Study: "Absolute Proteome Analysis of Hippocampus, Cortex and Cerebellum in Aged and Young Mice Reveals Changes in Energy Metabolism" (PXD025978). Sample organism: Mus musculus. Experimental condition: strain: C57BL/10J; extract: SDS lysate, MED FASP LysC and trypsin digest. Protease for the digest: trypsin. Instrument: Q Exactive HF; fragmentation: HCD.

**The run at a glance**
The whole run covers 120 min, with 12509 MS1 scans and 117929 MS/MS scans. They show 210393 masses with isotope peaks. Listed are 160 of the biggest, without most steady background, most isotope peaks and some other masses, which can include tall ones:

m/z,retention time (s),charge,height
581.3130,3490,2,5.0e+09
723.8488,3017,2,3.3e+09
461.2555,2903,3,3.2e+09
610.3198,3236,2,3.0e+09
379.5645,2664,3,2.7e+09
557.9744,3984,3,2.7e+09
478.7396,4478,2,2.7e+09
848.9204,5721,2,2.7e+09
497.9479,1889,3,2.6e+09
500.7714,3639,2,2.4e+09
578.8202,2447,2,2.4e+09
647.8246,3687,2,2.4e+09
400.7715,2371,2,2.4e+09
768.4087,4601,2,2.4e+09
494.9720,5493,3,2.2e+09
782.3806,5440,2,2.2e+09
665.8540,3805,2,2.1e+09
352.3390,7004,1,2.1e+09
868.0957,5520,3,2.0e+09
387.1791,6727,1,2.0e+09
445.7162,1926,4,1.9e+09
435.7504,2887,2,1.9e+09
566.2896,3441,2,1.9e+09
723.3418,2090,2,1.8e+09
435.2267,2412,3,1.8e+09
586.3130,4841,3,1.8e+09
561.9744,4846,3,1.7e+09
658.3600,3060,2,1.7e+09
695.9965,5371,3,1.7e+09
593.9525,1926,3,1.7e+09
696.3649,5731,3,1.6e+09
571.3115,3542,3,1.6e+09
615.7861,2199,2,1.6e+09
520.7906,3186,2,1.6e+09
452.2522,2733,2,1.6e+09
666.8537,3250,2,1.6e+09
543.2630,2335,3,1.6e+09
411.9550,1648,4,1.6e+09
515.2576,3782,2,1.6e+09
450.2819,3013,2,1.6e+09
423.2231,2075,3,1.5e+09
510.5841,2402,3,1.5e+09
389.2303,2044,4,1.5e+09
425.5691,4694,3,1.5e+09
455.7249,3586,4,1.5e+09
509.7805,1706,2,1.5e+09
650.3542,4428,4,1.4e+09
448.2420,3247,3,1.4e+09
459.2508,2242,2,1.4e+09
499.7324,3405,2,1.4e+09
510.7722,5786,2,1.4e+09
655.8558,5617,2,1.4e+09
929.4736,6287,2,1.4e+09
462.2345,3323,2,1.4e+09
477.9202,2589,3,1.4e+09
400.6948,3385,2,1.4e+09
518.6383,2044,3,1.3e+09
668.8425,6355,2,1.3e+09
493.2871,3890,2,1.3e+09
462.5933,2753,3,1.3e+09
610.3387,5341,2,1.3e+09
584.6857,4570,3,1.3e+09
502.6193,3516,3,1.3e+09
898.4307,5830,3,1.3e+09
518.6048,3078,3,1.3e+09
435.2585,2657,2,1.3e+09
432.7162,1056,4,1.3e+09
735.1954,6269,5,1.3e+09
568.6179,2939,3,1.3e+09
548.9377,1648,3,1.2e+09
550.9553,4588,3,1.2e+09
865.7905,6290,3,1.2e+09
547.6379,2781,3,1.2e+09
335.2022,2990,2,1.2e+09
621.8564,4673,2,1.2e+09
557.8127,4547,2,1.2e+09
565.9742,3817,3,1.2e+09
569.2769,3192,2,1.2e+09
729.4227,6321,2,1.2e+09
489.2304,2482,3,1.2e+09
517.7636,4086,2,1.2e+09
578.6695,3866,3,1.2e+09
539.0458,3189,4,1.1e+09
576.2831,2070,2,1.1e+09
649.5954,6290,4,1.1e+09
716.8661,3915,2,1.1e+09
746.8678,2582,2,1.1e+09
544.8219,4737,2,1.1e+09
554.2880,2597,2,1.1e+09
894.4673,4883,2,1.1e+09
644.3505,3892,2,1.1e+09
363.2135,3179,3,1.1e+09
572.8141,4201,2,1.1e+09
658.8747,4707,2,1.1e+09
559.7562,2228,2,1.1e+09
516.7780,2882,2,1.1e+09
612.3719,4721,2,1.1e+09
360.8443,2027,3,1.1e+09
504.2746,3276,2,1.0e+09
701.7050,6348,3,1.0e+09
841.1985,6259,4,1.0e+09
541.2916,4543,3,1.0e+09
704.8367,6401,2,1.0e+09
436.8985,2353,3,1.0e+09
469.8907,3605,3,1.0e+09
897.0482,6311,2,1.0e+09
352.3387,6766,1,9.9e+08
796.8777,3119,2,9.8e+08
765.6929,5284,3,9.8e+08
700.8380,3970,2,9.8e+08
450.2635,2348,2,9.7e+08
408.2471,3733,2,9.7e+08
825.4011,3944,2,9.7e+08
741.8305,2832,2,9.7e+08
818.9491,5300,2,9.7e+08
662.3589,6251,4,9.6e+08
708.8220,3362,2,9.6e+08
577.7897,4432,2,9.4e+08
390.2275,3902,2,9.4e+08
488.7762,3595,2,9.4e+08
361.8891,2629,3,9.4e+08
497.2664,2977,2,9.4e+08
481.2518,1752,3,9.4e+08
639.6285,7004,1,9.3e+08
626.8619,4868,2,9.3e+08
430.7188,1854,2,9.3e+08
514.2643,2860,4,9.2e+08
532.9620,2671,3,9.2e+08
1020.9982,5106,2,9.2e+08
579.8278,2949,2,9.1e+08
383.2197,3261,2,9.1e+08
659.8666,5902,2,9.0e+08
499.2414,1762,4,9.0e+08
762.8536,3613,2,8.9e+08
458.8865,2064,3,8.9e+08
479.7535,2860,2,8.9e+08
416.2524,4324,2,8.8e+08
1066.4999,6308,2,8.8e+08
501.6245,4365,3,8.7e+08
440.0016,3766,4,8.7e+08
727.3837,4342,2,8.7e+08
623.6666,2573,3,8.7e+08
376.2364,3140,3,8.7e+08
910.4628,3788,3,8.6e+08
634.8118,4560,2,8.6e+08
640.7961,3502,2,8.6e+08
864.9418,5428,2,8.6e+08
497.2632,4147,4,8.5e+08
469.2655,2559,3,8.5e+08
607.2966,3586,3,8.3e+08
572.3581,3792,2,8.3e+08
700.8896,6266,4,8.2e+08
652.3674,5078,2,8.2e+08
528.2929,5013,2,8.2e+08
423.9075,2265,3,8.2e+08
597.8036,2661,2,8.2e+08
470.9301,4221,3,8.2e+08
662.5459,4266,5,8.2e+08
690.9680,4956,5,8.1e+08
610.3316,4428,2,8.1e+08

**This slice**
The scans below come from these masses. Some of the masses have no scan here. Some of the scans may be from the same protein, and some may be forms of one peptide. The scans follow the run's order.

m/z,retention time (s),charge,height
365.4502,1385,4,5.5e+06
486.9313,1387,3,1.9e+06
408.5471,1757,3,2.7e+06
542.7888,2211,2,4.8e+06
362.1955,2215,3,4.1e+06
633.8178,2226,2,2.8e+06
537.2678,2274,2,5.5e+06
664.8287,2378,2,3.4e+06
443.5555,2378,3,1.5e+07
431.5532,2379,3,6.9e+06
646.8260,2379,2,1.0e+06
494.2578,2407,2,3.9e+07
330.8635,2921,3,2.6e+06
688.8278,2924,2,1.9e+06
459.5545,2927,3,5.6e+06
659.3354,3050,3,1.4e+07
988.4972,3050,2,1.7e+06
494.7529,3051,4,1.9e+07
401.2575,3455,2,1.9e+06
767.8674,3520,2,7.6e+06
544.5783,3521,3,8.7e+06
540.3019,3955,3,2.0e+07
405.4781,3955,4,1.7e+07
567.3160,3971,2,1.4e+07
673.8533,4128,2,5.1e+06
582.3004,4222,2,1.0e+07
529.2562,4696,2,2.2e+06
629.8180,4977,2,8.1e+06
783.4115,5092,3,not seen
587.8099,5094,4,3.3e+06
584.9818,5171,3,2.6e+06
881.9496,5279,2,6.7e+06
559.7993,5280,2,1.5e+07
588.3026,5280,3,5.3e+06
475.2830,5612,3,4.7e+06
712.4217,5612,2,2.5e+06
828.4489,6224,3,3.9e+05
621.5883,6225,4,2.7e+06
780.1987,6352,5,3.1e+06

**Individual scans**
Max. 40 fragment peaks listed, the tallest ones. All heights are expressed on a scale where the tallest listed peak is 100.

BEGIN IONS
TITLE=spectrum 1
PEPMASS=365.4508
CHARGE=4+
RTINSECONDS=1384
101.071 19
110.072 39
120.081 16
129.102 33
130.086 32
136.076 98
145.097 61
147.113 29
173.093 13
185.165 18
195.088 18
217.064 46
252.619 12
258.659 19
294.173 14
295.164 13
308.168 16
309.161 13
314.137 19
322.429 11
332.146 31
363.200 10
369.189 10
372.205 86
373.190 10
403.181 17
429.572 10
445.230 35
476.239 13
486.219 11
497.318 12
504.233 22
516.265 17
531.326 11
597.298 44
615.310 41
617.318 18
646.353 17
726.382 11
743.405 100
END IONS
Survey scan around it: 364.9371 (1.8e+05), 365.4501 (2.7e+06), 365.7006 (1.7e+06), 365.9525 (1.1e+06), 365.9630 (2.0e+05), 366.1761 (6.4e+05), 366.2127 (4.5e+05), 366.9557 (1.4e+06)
Best candidate: TAHGHLVPDRIDK [0.99]
Labelled peaks: imm H at 110.07, y1-H2O at 129.10, y1-NH3 at 130.09, a2 at 145.10, y1 at 147.11, b2 at 173.09, int. HG at 195.09, b5 2+ at 252.62, b6 2+ at 309.16, y11 4+ at 322.43, int. HGH at 332.15, y6-H2O 2+ at 363.20, int. PDR at 369.19, y6 2+ at 372.21, int. AHGH at 403.18, y11 3+ at 429.57, int. HGHL at 445.23, a5 at 476.24, b5-H2O at 486.22, b5 at 504.23, y4 at 531.33, int. PDRID at 597.30, b6 at 617.32, y5 at 646.35, y6-NH3 at 726.38, y6 at 743.41

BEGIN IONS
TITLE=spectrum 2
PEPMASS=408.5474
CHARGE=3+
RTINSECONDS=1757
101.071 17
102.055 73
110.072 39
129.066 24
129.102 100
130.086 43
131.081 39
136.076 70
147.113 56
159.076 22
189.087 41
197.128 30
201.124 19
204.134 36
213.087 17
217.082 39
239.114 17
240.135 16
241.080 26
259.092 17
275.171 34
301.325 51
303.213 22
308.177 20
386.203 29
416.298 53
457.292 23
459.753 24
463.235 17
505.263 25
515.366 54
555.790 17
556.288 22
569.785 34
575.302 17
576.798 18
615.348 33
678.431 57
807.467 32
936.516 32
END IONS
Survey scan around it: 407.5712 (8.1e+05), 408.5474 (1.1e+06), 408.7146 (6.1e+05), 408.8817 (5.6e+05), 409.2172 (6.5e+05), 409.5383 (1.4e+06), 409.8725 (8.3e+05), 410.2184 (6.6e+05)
Best candidate: ASEEEYVIRK [0.99]
Labelled peaks: imm E at 102.06, y1-H2O at 129.10, y1-NH3 at 130.09, a2 at 131.08, imm Y at 136.08, y1 at 147.11, b2 at 159.08, y2 at 303.21, y3 at 416.30, y7-H2O 2+ at 459.75, int. EYVI at 505.26, y4 at 515.37, y9 2+ at 576.80, y5 at 678.43, y6 at 807.47, y7 at 936.52

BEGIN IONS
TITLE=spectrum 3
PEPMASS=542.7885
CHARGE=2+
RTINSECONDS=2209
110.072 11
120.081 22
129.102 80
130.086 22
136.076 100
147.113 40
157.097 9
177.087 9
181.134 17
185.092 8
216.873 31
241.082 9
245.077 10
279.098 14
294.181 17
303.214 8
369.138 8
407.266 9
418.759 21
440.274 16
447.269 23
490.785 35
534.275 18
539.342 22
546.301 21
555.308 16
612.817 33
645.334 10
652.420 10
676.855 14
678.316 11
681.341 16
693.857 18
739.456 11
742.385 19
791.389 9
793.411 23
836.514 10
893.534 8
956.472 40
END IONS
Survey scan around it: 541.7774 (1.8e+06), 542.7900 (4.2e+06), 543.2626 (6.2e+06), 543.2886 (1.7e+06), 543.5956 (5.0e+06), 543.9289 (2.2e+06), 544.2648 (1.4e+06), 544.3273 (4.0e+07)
Best candidate: KYEQELFK [0.99]
Labelled peaks: imm F at 120.08, y1-H2O at 129.10, y1-NH3 at 130.09, imm Y at 136.08, y1 at 147.11, y2 at 294.18, y3 at 407.27, precursor-NH3 2+ at 534.28, b6 at 791.39, y6 at 793.41, y7 at 956.47

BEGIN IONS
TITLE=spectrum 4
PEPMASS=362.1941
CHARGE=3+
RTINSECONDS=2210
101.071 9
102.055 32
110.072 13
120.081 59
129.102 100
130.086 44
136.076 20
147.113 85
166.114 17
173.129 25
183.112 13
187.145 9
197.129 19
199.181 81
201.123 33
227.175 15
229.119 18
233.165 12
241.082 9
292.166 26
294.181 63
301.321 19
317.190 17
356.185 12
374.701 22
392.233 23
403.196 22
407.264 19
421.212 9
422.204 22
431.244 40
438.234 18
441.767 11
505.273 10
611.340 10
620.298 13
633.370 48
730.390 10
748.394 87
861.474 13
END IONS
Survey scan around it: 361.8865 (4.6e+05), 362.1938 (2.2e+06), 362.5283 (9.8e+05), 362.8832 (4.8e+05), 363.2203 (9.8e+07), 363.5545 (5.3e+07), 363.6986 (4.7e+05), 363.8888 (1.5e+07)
The same neutral mass as scan 3, in a different charge state and at about the same time. Recurring here: scan 3's y1, y2 and y3.
Best candidate: KYEQELFK [0.99]
Labelled peaks: imm Q at 101.07, imm E at 102.06, imm F at 120.08, y1-H2O at 129.10, y1-NH3 at 130.09, imm Y at 136.08, y1 at 147.11, b2 at 292.17, y2 at 294.18, b3-H2O at 403.20, y3 at 407.26, b3 at 421.21

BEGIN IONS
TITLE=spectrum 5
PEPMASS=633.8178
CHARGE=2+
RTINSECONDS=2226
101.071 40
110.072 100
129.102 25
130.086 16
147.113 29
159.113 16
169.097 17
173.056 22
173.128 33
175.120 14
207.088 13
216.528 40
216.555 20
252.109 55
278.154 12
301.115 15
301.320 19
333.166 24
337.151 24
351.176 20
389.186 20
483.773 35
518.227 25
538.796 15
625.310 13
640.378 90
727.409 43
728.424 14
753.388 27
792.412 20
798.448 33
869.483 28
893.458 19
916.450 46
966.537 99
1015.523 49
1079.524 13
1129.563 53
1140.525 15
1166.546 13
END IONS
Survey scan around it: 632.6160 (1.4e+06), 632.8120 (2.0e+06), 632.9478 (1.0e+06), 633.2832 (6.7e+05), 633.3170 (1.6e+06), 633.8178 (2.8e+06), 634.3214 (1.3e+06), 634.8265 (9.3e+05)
Best candidate: HNVYSIYNTR [0.99]
Labelled peaks: imm H at 110.07, y1 at 175.12, b2 at 252.11, b3-H2O at 333.17, b3 at 351.18, y6 at 753.39, y7 at 916.45, y8 at 1015.52, y9 at 1129.56

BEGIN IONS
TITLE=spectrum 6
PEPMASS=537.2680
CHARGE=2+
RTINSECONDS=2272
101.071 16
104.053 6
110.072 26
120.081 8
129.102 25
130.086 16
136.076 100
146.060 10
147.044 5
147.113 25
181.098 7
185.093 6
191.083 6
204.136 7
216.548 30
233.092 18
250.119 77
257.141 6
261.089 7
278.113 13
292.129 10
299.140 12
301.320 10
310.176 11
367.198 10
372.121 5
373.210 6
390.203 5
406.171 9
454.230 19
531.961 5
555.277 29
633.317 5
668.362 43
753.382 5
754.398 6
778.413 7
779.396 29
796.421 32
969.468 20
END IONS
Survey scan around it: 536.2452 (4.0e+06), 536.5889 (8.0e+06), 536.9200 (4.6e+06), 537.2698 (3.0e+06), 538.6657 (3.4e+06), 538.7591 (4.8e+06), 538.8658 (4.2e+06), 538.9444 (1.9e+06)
Best candidate: NYQLTSGYK [0.99]
Labelled peaks: imm Q at 101.07, y1-H2O at 129.10, y1-NH3 at 130.09, imm Y at 136.08, y1 at 147.11, a2 at 250.12, b2-NH3 at 261.09, b2 at 278.11, int. YQ at 292.13, y2 at 310.18, y3 at 367.20, y7-NH3 2+ at 390.20, b3 at 406.17, y4 at 454.23, y5 at 555.28, y6 at 668.36, y7-H2O at 778.41, y7-NH3 at 779.40, y7 at 796.42

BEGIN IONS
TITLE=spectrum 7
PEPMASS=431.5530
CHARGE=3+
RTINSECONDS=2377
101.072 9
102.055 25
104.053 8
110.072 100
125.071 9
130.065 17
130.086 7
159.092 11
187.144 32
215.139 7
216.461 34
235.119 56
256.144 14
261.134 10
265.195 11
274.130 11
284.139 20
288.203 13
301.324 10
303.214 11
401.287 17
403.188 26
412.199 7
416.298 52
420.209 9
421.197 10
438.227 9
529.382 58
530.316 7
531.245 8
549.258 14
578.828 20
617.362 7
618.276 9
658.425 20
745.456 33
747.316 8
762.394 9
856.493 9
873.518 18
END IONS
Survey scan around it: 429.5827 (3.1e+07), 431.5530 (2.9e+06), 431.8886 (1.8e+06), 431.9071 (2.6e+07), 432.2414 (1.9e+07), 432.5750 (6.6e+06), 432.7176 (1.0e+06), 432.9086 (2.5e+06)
Best candidate: TLMGQCQDLRK [0.90]
Labelled peaks: imm Q at 101.07, imm M at 104.05, y1-NH3 at 130.09, a2 at 187.14, b2 at 215.14, y2 at 303.21, y3 at 416.30, y9-NH3 2+ at 531.25, y6 at 762.39
Probable second peptide in the scan: HPWQSELLRK (3+), giving b2 at 235.12, b3 at 421.20, y4 at 529.38, b4 at 549.26, y5 at 658.43, y6 at 745.46, y7 at 873.52

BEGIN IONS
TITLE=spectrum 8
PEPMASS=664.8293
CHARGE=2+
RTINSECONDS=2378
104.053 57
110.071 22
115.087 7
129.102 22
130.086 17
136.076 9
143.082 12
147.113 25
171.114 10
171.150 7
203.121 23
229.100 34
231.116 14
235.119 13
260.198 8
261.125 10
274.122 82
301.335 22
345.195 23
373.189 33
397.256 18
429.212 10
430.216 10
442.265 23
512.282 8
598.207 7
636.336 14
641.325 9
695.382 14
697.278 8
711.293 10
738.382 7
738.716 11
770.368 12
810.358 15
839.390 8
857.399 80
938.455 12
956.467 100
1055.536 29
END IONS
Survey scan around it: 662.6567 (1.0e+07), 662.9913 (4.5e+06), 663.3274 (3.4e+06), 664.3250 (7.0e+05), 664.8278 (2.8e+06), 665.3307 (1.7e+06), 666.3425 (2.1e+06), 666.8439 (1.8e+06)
Best candidate: AAMVVSEEDHLK [0.99]
Labelled peaks: imm M at 104.05, imm H at 110.07, a2 at 115.09, y1-H2O at 129.10, y1-NH3 at 130.09, b2 at 143.08, y1 at 147.11, int. MV-CO at 203.12, int. MV at 231.12, y2 at 260.20, b3 at 274.12, a4 at 345.20, b4 at 373.19, y3 at 397.26, y4 at 512.28, y5 at 641.33, y6 at 770.37, y7-H2O at 839.39, y7 at 857.40, y8-H2O at 938.46, y8 at 956.47, y9 at 1055.54

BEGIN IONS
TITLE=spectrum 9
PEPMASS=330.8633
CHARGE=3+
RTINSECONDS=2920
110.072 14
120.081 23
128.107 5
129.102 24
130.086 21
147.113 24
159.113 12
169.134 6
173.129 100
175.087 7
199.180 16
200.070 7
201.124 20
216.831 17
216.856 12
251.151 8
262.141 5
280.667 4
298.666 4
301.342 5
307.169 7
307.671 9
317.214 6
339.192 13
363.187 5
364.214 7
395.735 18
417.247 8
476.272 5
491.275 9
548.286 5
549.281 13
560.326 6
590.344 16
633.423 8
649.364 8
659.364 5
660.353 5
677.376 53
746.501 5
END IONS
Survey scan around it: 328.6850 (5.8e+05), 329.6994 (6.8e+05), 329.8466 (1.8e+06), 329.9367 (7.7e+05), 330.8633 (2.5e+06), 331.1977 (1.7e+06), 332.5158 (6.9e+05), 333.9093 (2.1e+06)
Best candidate: SLLSVRMGK [0.99]
Labelled peaks: y1-H2O at 129.10, y1-NH3 at 130.09, y1 at 147.11, a2 at 173.13, b2 at 201.12, y6 2+ at 339.19, y7 2+ at 395.74, y4 at 491.28, y5 at 590.34, y6-H2O at 659.36, y6-NH3 at 660.35, y6 at 677.38

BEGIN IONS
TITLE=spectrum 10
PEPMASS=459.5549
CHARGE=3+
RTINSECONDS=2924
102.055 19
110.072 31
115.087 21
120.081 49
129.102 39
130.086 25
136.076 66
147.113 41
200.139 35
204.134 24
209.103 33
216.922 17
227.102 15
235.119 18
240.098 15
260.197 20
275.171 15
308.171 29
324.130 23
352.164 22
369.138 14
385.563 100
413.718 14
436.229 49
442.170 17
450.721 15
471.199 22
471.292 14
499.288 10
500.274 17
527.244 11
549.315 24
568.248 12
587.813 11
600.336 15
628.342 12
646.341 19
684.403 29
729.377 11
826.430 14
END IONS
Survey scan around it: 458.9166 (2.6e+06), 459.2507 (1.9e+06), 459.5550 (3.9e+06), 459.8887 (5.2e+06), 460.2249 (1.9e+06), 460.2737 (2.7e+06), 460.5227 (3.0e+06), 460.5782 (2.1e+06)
Best candidate: GEHFPYEQEIK [0.99]
Labelled peaks: imm E at 102.06, imm H at 110.07, imm F at 120.08, y1-H2O at 129.10, y1-NH3 at 130.09, imm Y at 136.08, y1 at 147.11, y2 at 260.20, b3 at 324.13, b4 at 471.20, y4-H2O at 499.29, y4-NH3 at 500.27, b5 at 568.25, y5 at 646.34
Probable second peptide in the scan: AHVQIPEEGPIGK (3+), giving y2 at 204.13, b2 at 209.10, b3 at 308.17, b4 at 436.23, y5 at 471.29, b5 at 549.32, y6 at 600.34, y7 at 729.38, y8 at 826.43

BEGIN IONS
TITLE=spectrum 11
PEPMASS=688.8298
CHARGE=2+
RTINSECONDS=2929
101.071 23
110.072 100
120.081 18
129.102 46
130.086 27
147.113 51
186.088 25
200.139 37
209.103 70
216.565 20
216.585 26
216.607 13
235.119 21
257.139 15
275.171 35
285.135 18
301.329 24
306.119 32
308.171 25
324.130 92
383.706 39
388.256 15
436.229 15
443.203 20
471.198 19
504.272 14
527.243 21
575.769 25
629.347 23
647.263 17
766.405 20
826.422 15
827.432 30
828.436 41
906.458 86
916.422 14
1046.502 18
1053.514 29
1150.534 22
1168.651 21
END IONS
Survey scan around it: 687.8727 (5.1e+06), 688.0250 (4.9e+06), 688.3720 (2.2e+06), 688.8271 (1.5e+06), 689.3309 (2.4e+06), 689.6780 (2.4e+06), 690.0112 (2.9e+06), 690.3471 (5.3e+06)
Same neutral mass as scan 10, at another charge and at about the same time. Shared peaks include scan 10's b3, b4 and y1.
Best candidate: GEHFPYEQEIK [0.90]
Labelled peaks: imm Q at 101.07, imm H at 110.07, imm F at 120.08, y1-H2O at 129.10, y1-NH3 at 130.09, y1 at 147.11, b3-H2O at 306.12, b3 at 324.13, a4 at 443.20, b4 at 471.20, int. PYEQE at 647.26, y7 at 906.46

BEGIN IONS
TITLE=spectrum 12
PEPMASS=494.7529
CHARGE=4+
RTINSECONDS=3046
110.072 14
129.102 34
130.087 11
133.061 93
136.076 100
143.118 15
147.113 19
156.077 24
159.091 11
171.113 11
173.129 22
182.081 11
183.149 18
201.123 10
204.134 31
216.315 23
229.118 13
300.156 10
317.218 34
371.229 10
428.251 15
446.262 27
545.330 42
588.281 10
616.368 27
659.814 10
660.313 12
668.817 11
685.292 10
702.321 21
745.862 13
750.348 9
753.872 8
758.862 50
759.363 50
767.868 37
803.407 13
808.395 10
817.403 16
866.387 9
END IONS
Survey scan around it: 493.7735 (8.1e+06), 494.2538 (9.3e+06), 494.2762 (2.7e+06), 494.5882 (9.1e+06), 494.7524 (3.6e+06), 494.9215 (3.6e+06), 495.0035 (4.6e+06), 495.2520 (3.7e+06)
Best candidate: WQNVHFHRSGSPTVPIN [0.90]
Labelled peaks: imm H at 110.07, y1 at 133.06, imm W at 159.09, y2-NH3 at 229.12, b9-NH3 2+ at 588.28, b11-H2O 2+ at 659.81, b11-NH3 2+ at 660.31, b11 2+ at 668.82, b13-H2O 2+ at 758.86, b13-NH3 2+ at 759.36, b13 2+ at 767.87, b14-H2O 2+ at 808.40, b14 2+ at 817.40
Probable second peptide in the scan: KIENCNYAVELGK (3+), giving y1 at 147.11, y2 at 204.13, y3 at 317.22, b3 at 371.23, y4 at 446.26, y5 at 545.33, y6 at 616.37, b6 at 702.32

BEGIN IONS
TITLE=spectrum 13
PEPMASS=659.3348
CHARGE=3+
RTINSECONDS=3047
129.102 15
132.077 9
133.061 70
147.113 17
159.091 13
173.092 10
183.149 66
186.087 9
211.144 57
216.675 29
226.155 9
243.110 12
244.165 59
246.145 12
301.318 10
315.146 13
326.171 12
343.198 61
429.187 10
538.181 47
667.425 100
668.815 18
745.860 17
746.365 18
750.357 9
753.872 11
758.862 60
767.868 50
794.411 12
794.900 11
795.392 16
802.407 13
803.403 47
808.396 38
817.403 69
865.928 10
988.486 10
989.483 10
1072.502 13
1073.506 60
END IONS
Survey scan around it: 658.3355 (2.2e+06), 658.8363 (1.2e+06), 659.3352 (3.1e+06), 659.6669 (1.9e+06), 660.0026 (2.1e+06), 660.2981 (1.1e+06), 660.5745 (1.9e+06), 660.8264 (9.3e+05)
The same neutral mass as scan 12, in a different charge state and at about the same time. The peaks in common include that scan's b11 2+, b13 2+, b14 2+ and y1.
Best candidate: WQNVHFHRSGSPTVPIN [0.90]
Labelled peaks: y1 at 133.06, imm W at 159.09, y2 at 246.15, b2 at 315.15, y3-NH3 at 326.17, y3 at 343.20, b3 at 429.19, b11 2+ at 668.82, b13-H2O 2+ at 758.86, b13 2+ at 767.87, b14-H2O 2+ at 808.40, b14 2+ at 817.40, b15 2+ at 865.93

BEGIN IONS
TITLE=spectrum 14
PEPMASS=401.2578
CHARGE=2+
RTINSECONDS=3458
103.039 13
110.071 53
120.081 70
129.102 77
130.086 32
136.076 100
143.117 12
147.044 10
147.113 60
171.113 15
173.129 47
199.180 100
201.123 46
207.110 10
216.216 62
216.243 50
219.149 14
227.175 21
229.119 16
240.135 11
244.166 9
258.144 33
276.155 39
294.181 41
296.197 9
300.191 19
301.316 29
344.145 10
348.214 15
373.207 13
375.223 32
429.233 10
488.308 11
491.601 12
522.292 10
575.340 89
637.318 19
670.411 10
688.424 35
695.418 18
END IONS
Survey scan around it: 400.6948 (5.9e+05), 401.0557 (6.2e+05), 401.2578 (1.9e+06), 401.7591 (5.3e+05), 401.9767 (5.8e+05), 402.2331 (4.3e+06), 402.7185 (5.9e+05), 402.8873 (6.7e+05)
Best candidate: LLSLVEK [0.95]
Labelled peaks: y1-H2O at 129.10, y1-NH3 at 130.09, y1 at 147.11, a2 at 199.18, b2 at 227.18, y2-H2O at 258.14, y2 at 276.16, b3-H2O at 296.20, int. SLV at 300.19, y3 at 375.22, int. SLVE at 429.23, y4 at 488.31, y5 at 575.34, y6-H2O at 670.41, y6 at 688.42

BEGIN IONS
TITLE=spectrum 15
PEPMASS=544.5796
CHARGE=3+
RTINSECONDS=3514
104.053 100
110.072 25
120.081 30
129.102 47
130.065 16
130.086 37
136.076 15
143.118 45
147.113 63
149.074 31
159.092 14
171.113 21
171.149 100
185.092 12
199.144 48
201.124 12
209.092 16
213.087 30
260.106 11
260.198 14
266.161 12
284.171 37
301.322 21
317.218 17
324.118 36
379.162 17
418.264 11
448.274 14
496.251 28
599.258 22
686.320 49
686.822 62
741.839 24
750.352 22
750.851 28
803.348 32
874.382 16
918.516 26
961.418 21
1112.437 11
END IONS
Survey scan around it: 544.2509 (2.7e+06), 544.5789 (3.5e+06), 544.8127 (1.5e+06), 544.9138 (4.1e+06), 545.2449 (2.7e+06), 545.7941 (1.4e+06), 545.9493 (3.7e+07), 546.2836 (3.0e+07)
Best candidate: VVEPDMSAGFCPDHK [0.99]
Labelled peaks: imm M at 104.05, imm H at 110.07, imm F at 120.08, y1-H2O at 129.10, y1-NH3 at 130.09, y1 at 147.11, a2 at 171.15, int. PD-CO at 185.09, b2 at 199.14, int. PD at 213.09, y2-H2O at 266.16, y2 at 284.17, y4 at 496.25, y5 at 599.26, y7 at 803.35, y8 at 874.38, y9 at 961.42

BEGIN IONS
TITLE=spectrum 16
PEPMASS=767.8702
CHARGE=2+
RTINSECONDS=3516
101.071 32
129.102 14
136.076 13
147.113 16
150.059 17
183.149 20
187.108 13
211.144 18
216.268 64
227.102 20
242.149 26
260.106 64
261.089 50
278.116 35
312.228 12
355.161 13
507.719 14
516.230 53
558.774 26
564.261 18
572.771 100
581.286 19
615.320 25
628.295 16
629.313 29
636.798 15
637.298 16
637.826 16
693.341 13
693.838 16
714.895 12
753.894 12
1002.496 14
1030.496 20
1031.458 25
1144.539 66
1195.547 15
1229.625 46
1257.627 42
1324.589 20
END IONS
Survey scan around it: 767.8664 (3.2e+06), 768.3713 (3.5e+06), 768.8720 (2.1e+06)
Best candidate: LPEQERNYNLQM [0.99]
Labelled peaks: imm Q at 101.07, imm Y at 136.08, y1 at 150.06, a2 at 183.15, b2 at 211.14, int. PE at 227.10, int. LQ at 242.15, y2-H2O at 260.11, y2-NH3 at 261.09, y2 at 278.12, int. PEQ at 355.16, b9-NH3 2+ at 564.26, b9 2+ at 572.77, b10 2+ at 629.31, b11 2+ at 693.34, b11 2+ isotope at 693.84, a8 at 1002.50, b8 at 1030.50, b9 at 1144.54, y9 at 1195.55, a10 at 1229.63, b10 at 1257.63, y10 at 1324.59

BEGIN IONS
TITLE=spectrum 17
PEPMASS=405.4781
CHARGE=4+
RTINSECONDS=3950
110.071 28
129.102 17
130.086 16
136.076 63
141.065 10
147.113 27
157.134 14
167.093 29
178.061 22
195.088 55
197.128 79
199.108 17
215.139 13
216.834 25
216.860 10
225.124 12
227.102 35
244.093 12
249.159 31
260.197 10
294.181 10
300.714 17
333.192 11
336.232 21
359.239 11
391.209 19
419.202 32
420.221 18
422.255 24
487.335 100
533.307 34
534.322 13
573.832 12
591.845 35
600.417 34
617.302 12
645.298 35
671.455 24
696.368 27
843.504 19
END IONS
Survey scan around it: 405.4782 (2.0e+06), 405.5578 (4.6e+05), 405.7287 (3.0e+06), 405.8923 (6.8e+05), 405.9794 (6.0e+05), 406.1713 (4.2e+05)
Best candidate: ELGHPEIGDAIARLK [0.99]
Labelled peaks: imm H at 110.07, y1-H2O at 129.10, y1-NH3 at 130.09, y1 at 147.11, int. GH-CO at 167.09, int. GH at 195.09, int. PE-CO at 199.11, a2 at 215.14, b2-H2O at 225.12, int. PE at 227.10, int. GDA at 244.09, y2 at 260.20, y5 2+ at 300.71, y6 2+ at 336.23, b4-H2O at 419.20, y8 2+ at 422.26, y4 at 487.34, y11 2+ at 591.85, y5 at 600.42, b6-H2O at 645.30, y6 at 671.46, y8 at 843.50

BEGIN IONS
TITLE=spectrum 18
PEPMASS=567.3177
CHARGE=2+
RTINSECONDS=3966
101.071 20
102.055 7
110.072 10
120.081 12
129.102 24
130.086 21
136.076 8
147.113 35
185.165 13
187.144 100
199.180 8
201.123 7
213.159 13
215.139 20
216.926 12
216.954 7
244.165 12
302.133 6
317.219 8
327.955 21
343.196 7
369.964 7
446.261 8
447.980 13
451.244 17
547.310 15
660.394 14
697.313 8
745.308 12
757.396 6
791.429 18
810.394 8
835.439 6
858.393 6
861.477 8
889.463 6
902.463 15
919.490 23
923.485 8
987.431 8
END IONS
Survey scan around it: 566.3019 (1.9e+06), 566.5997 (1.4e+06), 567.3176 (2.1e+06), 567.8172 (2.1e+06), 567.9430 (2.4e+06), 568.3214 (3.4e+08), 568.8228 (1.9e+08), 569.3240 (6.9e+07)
Best candidate: TIQMLTEAVK [0.99]
Labelled peaks: imm Q at 101.07, imm E at 102.06, y1-H2O at 129.10, y1-NH3 at 130.09, y1 at 147.11, a2 at 187.14, b2 at 215.14, int. TEA at 302.13, y3 at 317.22, b3 at 343.20, y4 at 446.26, y8-H2O 2+ at 451.24, y5 at 547.31, y6 at 660.39, y7 at 791.43, y8-NH3 at 902.46, y8 at 919.49

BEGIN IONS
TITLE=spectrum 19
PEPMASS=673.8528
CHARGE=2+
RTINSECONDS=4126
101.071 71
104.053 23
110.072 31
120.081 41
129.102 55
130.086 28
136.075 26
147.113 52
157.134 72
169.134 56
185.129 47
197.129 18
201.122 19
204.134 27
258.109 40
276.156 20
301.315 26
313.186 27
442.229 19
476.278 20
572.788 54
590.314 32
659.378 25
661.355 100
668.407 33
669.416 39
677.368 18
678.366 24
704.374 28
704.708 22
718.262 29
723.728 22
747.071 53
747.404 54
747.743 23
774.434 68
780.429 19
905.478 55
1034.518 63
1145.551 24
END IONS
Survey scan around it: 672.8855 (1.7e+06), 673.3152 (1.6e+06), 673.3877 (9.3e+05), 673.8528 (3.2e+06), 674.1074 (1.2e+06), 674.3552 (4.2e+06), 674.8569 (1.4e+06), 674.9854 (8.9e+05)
Best candidate: ALQEMLANTVEK [0.99]
Labelled peaks: imm Q at 101.07, imm M at 104.05, y1-H2O at 129.10, y1-NH3 at 130.09, y1 at 147.11, a2 at 157.13, b2 at 185.13, int. TV at 201.12, int. QE at 258.11, y2 at 276.16, b3 at 313.19, b4 at 442.23, y4 at 476.28, y10-H2O 2+ at 572.79, y5 at 590.31, y6 at 661.36, y7 at 774.43, y8 at 905.48, y9 at 1034.52, y10-NH3 at 1145.55

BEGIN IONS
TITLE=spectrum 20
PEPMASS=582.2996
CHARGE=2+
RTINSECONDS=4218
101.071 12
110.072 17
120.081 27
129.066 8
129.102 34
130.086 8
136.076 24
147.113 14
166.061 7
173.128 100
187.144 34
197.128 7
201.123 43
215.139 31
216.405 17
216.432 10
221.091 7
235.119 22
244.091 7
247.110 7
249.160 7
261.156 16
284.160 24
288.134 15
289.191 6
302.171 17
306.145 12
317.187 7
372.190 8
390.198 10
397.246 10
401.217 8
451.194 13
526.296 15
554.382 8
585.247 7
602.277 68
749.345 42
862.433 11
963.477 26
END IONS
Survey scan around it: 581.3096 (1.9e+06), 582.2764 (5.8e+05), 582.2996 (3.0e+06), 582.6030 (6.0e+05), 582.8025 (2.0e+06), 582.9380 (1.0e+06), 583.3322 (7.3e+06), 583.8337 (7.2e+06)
Best candidate: SITLFPDENK [0.99]
Labelled peaks: imm F at 120.08, y1-H2O at 129.10, y1-NH3 at 130.09, y1 at 147.11, a2 at 173.13, int. IT-CO at 187.14, int. IT-H2O at 197.13, b2 at 201.12, int. IT at 215.14, int. EN at 244.09, y2 at 261.16, b3-H2O at 284.16, b3 at 302.17, y3-H2O at 372.19, y3 at 390.20, b4-H2O at 397.25, y5-NH3 at 585.25, y5 at 602.28, y6 at 749.35, y7 at 862.43, y8 at 963.48

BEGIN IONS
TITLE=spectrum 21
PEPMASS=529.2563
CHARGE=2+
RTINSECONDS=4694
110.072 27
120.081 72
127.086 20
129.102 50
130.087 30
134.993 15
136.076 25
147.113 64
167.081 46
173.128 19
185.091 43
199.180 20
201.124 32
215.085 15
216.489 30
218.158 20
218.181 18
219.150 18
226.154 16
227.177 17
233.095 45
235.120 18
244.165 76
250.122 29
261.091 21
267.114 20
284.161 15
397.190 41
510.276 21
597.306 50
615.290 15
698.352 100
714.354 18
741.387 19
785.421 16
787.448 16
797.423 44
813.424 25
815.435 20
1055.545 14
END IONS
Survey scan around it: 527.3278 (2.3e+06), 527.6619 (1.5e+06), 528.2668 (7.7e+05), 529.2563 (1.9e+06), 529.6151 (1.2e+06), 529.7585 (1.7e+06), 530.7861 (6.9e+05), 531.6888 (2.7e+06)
Best candidate: EMVTSLFCK [0.99]
Labelled peaks: imm F at 120.08, y1-H2O at 129.10, y1-NH3 at 130.09, y1 at 147.11, int. VT-CO at 173.13, int. VT at 201.12, a2 at 233.10, y2 at 250.12, b2 at 261.09, y3 at 397.19, y4 at 510.28, y5 at 597.31, y6 at 698.35, y7 at 797.42

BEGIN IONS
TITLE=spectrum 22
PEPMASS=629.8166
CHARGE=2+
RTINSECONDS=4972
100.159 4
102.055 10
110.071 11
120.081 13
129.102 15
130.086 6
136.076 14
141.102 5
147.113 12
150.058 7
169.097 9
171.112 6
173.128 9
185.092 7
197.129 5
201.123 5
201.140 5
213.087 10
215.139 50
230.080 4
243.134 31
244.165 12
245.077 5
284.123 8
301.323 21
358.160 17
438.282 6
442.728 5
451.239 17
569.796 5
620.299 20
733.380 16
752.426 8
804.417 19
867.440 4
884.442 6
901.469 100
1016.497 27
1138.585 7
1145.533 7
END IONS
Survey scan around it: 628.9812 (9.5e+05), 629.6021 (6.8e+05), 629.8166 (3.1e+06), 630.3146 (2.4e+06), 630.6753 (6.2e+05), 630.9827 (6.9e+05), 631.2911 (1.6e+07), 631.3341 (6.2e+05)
Best candidate: LEDPAIRWQM [0.99]
Labelled peaks: imm E at 102.06, int. PA-CO at 141.10, y1 at 150.06, int. PA at 169.10, int. DP-CO at 185.09, int. DP at 213.09, a2 at 215.14, b2 at 243.13, int. ED at 245.08, int. DPA at 284.12, b3 at 358.16, int. PAIR at 438.28, y7-NH3 2+ at 442.73, y7 2+ at 451.24, y4 at 620.30, y5 at 733.38, y6 at 804.42, y7-NH3 at 884.44, y7 at 901.47, y8 at 1016.50, y9 at 1145.53

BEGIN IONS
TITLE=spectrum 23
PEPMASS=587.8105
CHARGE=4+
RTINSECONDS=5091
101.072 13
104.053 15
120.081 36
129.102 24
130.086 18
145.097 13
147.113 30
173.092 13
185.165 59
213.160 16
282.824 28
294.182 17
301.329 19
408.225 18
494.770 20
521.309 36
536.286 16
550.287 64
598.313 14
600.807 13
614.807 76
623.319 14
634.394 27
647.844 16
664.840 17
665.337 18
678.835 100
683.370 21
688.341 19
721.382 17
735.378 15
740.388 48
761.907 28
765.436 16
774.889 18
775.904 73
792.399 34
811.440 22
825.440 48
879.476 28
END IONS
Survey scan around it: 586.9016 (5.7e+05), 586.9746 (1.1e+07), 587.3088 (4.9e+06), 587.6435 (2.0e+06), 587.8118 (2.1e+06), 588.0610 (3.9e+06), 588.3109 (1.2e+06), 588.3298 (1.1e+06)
Best candidate: TREFRSPPQEQINMLLNFK [0.99]
Labelled peaks: imm Q at 101.07, imm M at 104.05, imm F at 120.08, y1-H2O at 129.10, y1-NH3 at 130.09, y1 at 147.11, y2 at 294.18, y3 at 408.23, y4 at 521.31, b9 2+ at 550.29, b10 2+ at 614.81, y5 at 634.39, b11 2+ at 678.84, b12 2+ at 735.38, y6 at 765.44, b13 2+ at 792.40, y7 at 879.48

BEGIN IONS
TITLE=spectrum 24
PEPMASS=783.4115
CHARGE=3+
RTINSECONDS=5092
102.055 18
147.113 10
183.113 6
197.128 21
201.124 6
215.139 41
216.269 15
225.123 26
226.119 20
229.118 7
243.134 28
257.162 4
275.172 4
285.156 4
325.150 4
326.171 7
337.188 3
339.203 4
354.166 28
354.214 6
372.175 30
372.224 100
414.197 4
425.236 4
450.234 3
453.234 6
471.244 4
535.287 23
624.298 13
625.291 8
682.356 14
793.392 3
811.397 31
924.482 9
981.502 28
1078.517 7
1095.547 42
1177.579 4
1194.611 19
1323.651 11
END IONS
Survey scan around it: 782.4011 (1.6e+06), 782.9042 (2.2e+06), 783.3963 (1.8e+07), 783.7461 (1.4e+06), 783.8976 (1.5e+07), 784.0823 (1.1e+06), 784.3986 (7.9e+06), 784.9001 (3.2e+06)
Best candidate: TREFRSPPQEQINMLLNFK [0.60]
Labelled peaks: imm E at 102.06, y1 at 147.11, y16 2+ at 981.50
Probable second peptide in the scan: ELEVNGIEFYPQK (2+), giving b2 at 243.13, y2 at 275.17, b3 at 372.18, y3 at 372.22, b4 at 471.24, y4 at 535.29, y5 at 682.36, y6 at 811.40, y7 at 924.48, y9 at 1095.55, y10 at 1194.61, y11 at 1323.65

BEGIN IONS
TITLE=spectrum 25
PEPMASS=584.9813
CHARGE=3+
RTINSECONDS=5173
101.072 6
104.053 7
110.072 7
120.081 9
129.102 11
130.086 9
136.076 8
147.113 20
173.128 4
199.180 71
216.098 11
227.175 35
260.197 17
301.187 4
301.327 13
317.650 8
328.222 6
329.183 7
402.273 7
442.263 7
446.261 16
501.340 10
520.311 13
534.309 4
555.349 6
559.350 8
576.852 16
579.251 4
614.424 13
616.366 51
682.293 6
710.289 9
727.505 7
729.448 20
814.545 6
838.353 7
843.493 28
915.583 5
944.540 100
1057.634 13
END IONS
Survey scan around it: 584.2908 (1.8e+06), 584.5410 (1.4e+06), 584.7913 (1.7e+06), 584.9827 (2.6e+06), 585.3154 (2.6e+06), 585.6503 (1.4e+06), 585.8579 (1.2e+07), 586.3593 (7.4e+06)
Best candidate: GDRYSMQTSLIVAALK [0.99]
Labelled peaks: imm Q at 101.07, imm M at 104.05, y1-H2O at 129.10, y1-NH3 at 130.09, imm Y at 136.08, y1 at 147.11, y2 at 260.20, y4 at 402.27, y5 at 501.34, b5 at 579.25, y6 at 614.42, a6 at 682.29, b6 at 710.29, y7 at 727.51, y8 at 814.55, b7 at 838.35, y9 at 915.58
Probable second peptide in the scan: LLTNLGLGEIK (2+), giving b2 at 227.18, b3 at 328.22, b4 at 442.26, y4 at 446.26, b5 at 555.35, y6 at 616.37, y7 at 729.45, y8 at 843.49, y9 at 944.54

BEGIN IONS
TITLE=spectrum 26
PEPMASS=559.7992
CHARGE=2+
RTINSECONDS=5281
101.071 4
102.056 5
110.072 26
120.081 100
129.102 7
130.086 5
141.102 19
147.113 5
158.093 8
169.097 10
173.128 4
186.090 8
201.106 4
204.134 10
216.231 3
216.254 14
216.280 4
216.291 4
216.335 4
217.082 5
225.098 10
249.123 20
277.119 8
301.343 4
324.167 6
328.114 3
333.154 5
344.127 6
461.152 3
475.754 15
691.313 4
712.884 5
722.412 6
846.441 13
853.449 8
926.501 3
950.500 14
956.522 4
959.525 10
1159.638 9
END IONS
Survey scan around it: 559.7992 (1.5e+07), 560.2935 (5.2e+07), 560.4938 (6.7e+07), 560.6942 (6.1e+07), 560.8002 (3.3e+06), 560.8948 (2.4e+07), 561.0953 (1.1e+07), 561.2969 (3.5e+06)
Best candidate: PAPMDLSFIK [0.80]
Labelled peaks: imm F at 120.08, y1-H2O at 129.10, y1-NH3 at 130.09, a2 at 141.10, y1 at 147.11, b2 at 169.10, int. PMD at 344.13, y8 2+ at 475.75, int. PMDLSF at 691.31, y6 at 722.41, y7 at 853.45, y8 at 950.50

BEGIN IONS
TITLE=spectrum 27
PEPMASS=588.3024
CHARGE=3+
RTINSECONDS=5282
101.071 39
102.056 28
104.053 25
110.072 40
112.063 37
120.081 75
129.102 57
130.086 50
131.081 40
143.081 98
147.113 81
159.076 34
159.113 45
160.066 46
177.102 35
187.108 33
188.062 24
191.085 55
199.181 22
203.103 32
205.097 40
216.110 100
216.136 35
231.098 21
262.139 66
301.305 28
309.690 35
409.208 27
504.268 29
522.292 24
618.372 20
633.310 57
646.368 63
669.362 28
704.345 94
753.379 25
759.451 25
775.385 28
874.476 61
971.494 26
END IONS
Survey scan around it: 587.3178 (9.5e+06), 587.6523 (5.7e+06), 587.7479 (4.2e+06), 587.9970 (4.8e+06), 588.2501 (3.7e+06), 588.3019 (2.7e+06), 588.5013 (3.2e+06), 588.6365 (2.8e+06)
Best candidate: SALRAFLDNAAEDLEK [0.99]
Labelled peaks: imm E at 102.06, imm F at 120.08, y1-H2O at 129.10, y1-NH3 at 130.09, a2 at 131.08, y1 at 147.11, b2 at 159.08, y4 at 504.27, a6 at 618.37, y5 at 633.31, b6 at 646.37, y6 at 704.35, b7 at 759.45, y7 at 775.39, b8 at 874.48, b9-NH3 at 971.49

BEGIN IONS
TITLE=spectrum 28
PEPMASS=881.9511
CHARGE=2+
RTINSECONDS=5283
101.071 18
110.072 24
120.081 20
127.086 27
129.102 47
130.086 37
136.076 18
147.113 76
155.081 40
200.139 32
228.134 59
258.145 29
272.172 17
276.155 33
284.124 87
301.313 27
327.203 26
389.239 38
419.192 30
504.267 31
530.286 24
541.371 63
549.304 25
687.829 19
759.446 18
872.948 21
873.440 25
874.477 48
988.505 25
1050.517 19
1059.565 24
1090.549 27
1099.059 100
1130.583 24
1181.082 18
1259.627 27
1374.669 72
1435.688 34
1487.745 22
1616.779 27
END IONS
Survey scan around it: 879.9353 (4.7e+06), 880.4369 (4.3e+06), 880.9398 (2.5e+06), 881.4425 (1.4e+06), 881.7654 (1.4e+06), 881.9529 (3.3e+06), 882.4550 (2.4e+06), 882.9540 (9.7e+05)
Same neutral mass as scan 27, at another charge and at about the same time. Recurring here: that scan's b7, b8, y1 and y4.
Best candidate: SALRAFLDNAAEDLEK [0.99]
Labelled peaks: imm F at 120.08, y1-H2O at 129.10, y1-NH3 at 130.09, y1 at 147.11, y2-H2O at 258.15, y2 at 276.16, y3 at 389.24, y4 at 504.27, b10 2+ at 530.29, b13 2+ at 687.83, b7 at 759.45, precursor-H2O 2+ at 872.95, precursor-NH3 2+ at 873.44, b8 at 874.48, b9 at 988.51, b10 at 1059.57, b11 at 1130.58, b12 at 1259.63, b13 at 1374.67, b14 at 1487.75, b15 at 1616.78

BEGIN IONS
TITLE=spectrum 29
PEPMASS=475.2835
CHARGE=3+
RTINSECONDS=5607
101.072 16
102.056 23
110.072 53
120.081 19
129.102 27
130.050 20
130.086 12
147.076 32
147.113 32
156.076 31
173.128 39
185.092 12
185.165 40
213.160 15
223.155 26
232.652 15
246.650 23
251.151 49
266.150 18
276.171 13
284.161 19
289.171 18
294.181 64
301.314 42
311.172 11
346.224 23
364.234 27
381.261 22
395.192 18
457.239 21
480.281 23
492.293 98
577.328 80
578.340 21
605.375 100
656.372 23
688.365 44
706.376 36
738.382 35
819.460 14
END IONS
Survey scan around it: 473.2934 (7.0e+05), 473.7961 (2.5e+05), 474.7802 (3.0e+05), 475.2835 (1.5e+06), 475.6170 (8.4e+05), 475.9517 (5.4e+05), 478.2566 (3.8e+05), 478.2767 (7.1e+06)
Best candidate: HILQLIEPSVFK [0.99]
Labelled peaks: imm Q at 101.07, imm E at 102.06, imm H at 110.07, imm F at 120.08, y1-H2O at 129.10, y1-NH3 at 130.09, y1 at 147.11, int. PS at 185.09, a2 at 223.16, b4 2+ at 246.65, b2 at 251.15, int. PSV-H2O at 266.15, y2-H2O at 276.17, int. PSV at 284.16, y5 2+ at 289.17, y2 at 294.18, b3-H2O at 346.22, b3 at 364.23, y4 at 480.28, b4 at 492.29, y5 at 577.33, y10-H2O 2+ at 578.34, b5 at 605.38, y6-H2O at 688.37, y6 at 706.38, y7 at 819.46

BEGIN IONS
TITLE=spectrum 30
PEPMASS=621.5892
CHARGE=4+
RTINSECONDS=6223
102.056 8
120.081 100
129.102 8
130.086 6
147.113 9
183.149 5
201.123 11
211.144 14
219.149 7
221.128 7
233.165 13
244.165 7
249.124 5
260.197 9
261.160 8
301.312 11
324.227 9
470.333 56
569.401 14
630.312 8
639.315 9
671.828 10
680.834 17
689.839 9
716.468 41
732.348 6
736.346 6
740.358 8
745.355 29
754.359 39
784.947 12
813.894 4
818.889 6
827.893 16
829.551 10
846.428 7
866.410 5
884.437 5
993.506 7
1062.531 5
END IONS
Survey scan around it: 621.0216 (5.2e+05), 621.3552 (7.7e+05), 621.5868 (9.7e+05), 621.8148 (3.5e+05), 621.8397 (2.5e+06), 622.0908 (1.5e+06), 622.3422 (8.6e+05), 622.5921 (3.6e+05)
Best candidate: EGSLHARDPVGGTTEFLFVPLIK [0.99]
Labelled peaks: a1 at 102.06, imm F at 120.08, y1-H2O at 129.10, y1-NH3 at 130.09, y1 at 147.11, int. PL-CO at 183.15, int. SL at 201.12, int. PL at 211.14, int. FL-CO at 233.17, y2 at 260.20, int. FL at 261.16, int. PLI at 324.23, y4 at 470.33, y5 at 569.40, b13-H2O 2+ at 630.31, b13 2+ at 639.32, b14-H2O 2+ at 680.83, b14 2+ at 689.84, y6 at 716.47, b15-H2O 2+ at 745.36, b15 2+ at 754.36, b16-H2O 2+ at 818.89, b16 2+ at 827.89, y7 at 829.55, b8 at 866.41, b17 2+ at 884.44, b10 at 1062.53

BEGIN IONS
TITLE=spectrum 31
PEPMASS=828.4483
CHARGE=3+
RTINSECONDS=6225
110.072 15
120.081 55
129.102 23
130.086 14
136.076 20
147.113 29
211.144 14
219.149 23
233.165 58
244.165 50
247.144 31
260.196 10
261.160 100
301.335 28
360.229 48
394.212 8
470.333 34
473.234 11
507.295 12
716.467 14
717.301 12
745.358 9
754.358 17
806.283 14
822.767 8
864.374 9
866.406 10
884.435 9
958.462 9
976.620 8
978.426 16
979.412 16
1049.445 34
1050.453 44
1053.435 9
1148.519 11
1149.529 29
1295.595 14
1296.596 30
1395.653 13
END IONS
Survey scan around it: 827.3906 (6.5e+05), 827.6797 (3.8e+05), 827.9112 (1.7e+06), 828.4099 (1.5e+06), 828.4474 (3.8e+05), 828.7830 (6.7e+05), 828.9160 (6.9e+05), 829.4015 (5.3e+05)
Same neutral mass as scan 30, at another charge and at about the same time. Recurring here: that scan's b8, b15 2+, b17 2+, y1, y2, y4 and y6.
Best candidate: EGSLHARDPVGGTTEFLFVPLIK [0.90]
Labelled peaks: imm H at 110.07, imm F at 120.08, y1-H2O at 129.10, y1-NH3 at 130.09, y1 at 147.11, y2 at 260.20, y4 at 470.33, b9-H2O 2+ at 473.23, y6 at 716.47, b15-H2O 2+ at 745.36, b15 2+ at 754.36, precursor-NH3 3+ at 822.77, b8 at 866.41, b17 2+ at 884.44, y8 at 976.62
Probable second peptide in the scan: FLVFVANFDENDPK (2+), giving y2 at 244.17, b2 at 261.16, b3 at 360.23, b4 at 507.30, y6 at 717.30, y7 at 864.37, y9 at 1049.45, y10 at 1148.52, y11 at 1295.60

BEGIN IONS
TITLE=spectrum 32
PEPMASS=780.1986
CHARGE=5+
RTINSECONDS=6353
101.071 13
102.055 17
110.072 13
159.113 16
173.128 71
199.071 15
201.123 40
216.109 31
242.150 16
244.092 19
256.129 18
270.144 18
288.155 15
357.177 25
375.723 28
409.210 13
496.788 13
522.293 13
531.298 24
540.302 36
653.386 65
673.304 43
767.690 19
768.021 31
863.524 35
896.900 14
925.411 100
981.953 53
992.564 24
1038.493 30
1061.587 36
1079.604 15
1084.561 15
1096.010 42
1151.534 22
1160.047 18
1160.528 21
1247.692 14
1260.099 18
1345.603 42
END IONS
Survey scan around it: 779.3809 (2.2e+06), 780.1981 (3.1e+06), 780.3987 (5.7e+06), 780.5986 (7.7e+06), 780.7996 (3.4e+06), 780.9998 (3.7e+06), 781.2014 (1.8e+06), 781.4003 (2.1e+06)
Best candidate: LPTIDLPIESVSLSLQDLIGYFHPPDEHLEHEDK [0.85]
Labelled peaks: imm Q at 101.07, imm E at 102.06, imm H at 110.07, int. SL-CO at 173.13, int. SL at 201.12, int. LQ at 242.15, int. QD at 244.09, int. SLS-H2O at 270.14, int. SLS at 288.16, int. LQD at 357.18, b5-H2O at 522.29, b5 at 540.30, b6 at 653.39, y11 2+ at 673.30, b8 at 863.52, y14 2+ at 896.90, y15 2+ at 925.41, y16 2+ at 981.95, b9 at 992.56, y17 2+ at 1038.49, b10-H2O at 1061.59, b10 at 1079.60, y18 2+ at 1096.01, y19-NH3 2+ at 1151.53, y19 2+ at 1160.05, b12-H2O at 1247.69, y21 2+ at 1260.10, y11 at 1345.60

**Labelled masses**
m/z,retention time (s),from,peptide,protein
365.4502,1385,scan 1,TAHGHLVPDRIDK,Ryr2
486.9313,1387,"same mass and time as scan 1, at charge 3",TAHGHLVPDRIDK,Ryr2
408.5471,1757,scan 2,ASEEEYVIRK,Arhgef6
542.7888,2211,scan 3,KYEQELFK,Ryr2
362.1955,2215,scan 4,KYEQELFK,Ryr2
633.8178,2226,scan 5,HNVYSIYNTR,Ryr2
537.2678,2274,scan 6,NYQLTSGYK,Ryr2
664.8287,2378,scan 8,AAMVVSEEDHLK,Ryr2
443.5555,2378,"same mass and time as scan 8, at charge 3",AAMVVSEEDHLK,Ryr2
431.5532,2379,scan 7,TLMGQCQDLRK,Arhgef6
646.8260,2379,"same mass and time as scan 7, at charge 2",TLMGQCQDLRK,Arhgef6
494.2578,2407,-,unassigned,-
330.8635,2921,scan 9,SLLSVRMGK,Ryr2
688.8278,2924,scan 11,GEHFPYEQEIK,Ryr2
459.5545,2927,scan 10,GEHFPYEQEIK,Ryr2
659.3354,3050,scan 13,WQNVHFHRSGSPTVPIN,Camk2d (or a close relative)
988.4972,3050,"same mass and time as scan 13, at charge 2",WQNVHFHRSGSPTVPIN,Camk2d (or a close relative)
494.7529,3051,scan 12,WQNVHFHRSGSPTVPIN,Camk2d (or a close relative)
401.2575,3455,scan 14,LLSLVEK,Ryr2 (or a close relative)
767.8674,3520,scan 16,LPEQERNYNLQM,Ryr2
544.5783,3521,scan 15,VVEPDMSAGFCPDHK,Ryr2
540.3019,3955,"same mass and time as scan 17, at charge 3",ELGHPEIGDAIARLK,Fdps
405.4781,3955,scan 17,ELGHPEIGDAIARLK,Fdps
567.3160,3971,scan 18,TIQMLTEAVK,Ryr2
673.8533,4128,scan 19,ALQEMLANTVEK,Ryr2
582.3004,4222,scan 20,SITLFPDENK,Ryr2
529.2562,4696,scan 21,EMVTSLFCK,Ryr2
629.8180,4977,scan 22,LEDPAIRWQM,Ryr2
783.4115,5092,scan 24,TREFRSPPQEQINMLLNFK (uncertain),"Ryr2, if the peptide is right"
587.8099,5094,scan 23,TREFRSPPQEQINMLLNFK,Ryr2
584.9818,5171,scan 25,GDRYSMQTSLIVAALK,Ryr2
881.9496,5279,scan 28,SALRAFLDNAAEDLEK,Ryr2
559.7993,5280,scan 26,PAPMDLSFIK (uncertain),"Ryr2, if the peptide is right"
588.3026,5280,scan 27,SALRAFLDNAAEDLEK,Ryr2
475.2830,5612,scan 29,HILQLIEPSVFK,Ryr2
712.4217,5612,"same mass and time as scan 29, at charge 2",HILQLIEPSVFK,Ryr2
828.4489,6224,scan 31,EGSLHARDPVGGTTEFLFVPLIK,Ryr2
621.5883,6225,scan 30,EGSLHARDPVGGTTEFLFVPLIK,Ryr2
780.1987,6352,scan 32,LPTIDLPIESVSLSLQDLIGYFHPPDEHLEHEDK,Ryr2

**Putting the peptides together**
- Scans 1, 3, 4, 5, 6, 8, 9, 10, 11, 14, 15, 16, 18, 19, 20, 21, 22, 23, 25, 27, 28, 29, 30, 31 and 32: 21 peptides of Ryanodine receptor 2 (Ryr2, E9Q401). These scans cover residues 77-88, 442-475, 924-935, 969-977, 1349-1361, 1736-1745, 1792-1824, 1842-1853, 1961-1979, 2028-2034, 2127-2135, 2450-2464, 2655-2662, 2950-2960, 3001-3009, 3054-3069, 3177-3186, 3329-3340, 3455-3470 and 3518-3527 of its 4966 residues. 1 of the peptides could also come from a close relative. Scans 24 and 26 may belong here too.
- Scans 2 and 7: 2 peptides of Rho guanine nucleotide exchange factor 6 (Arhgef6, Q8K4I3). These scans cover residues 412-422 and 638-647 of its 771 residues.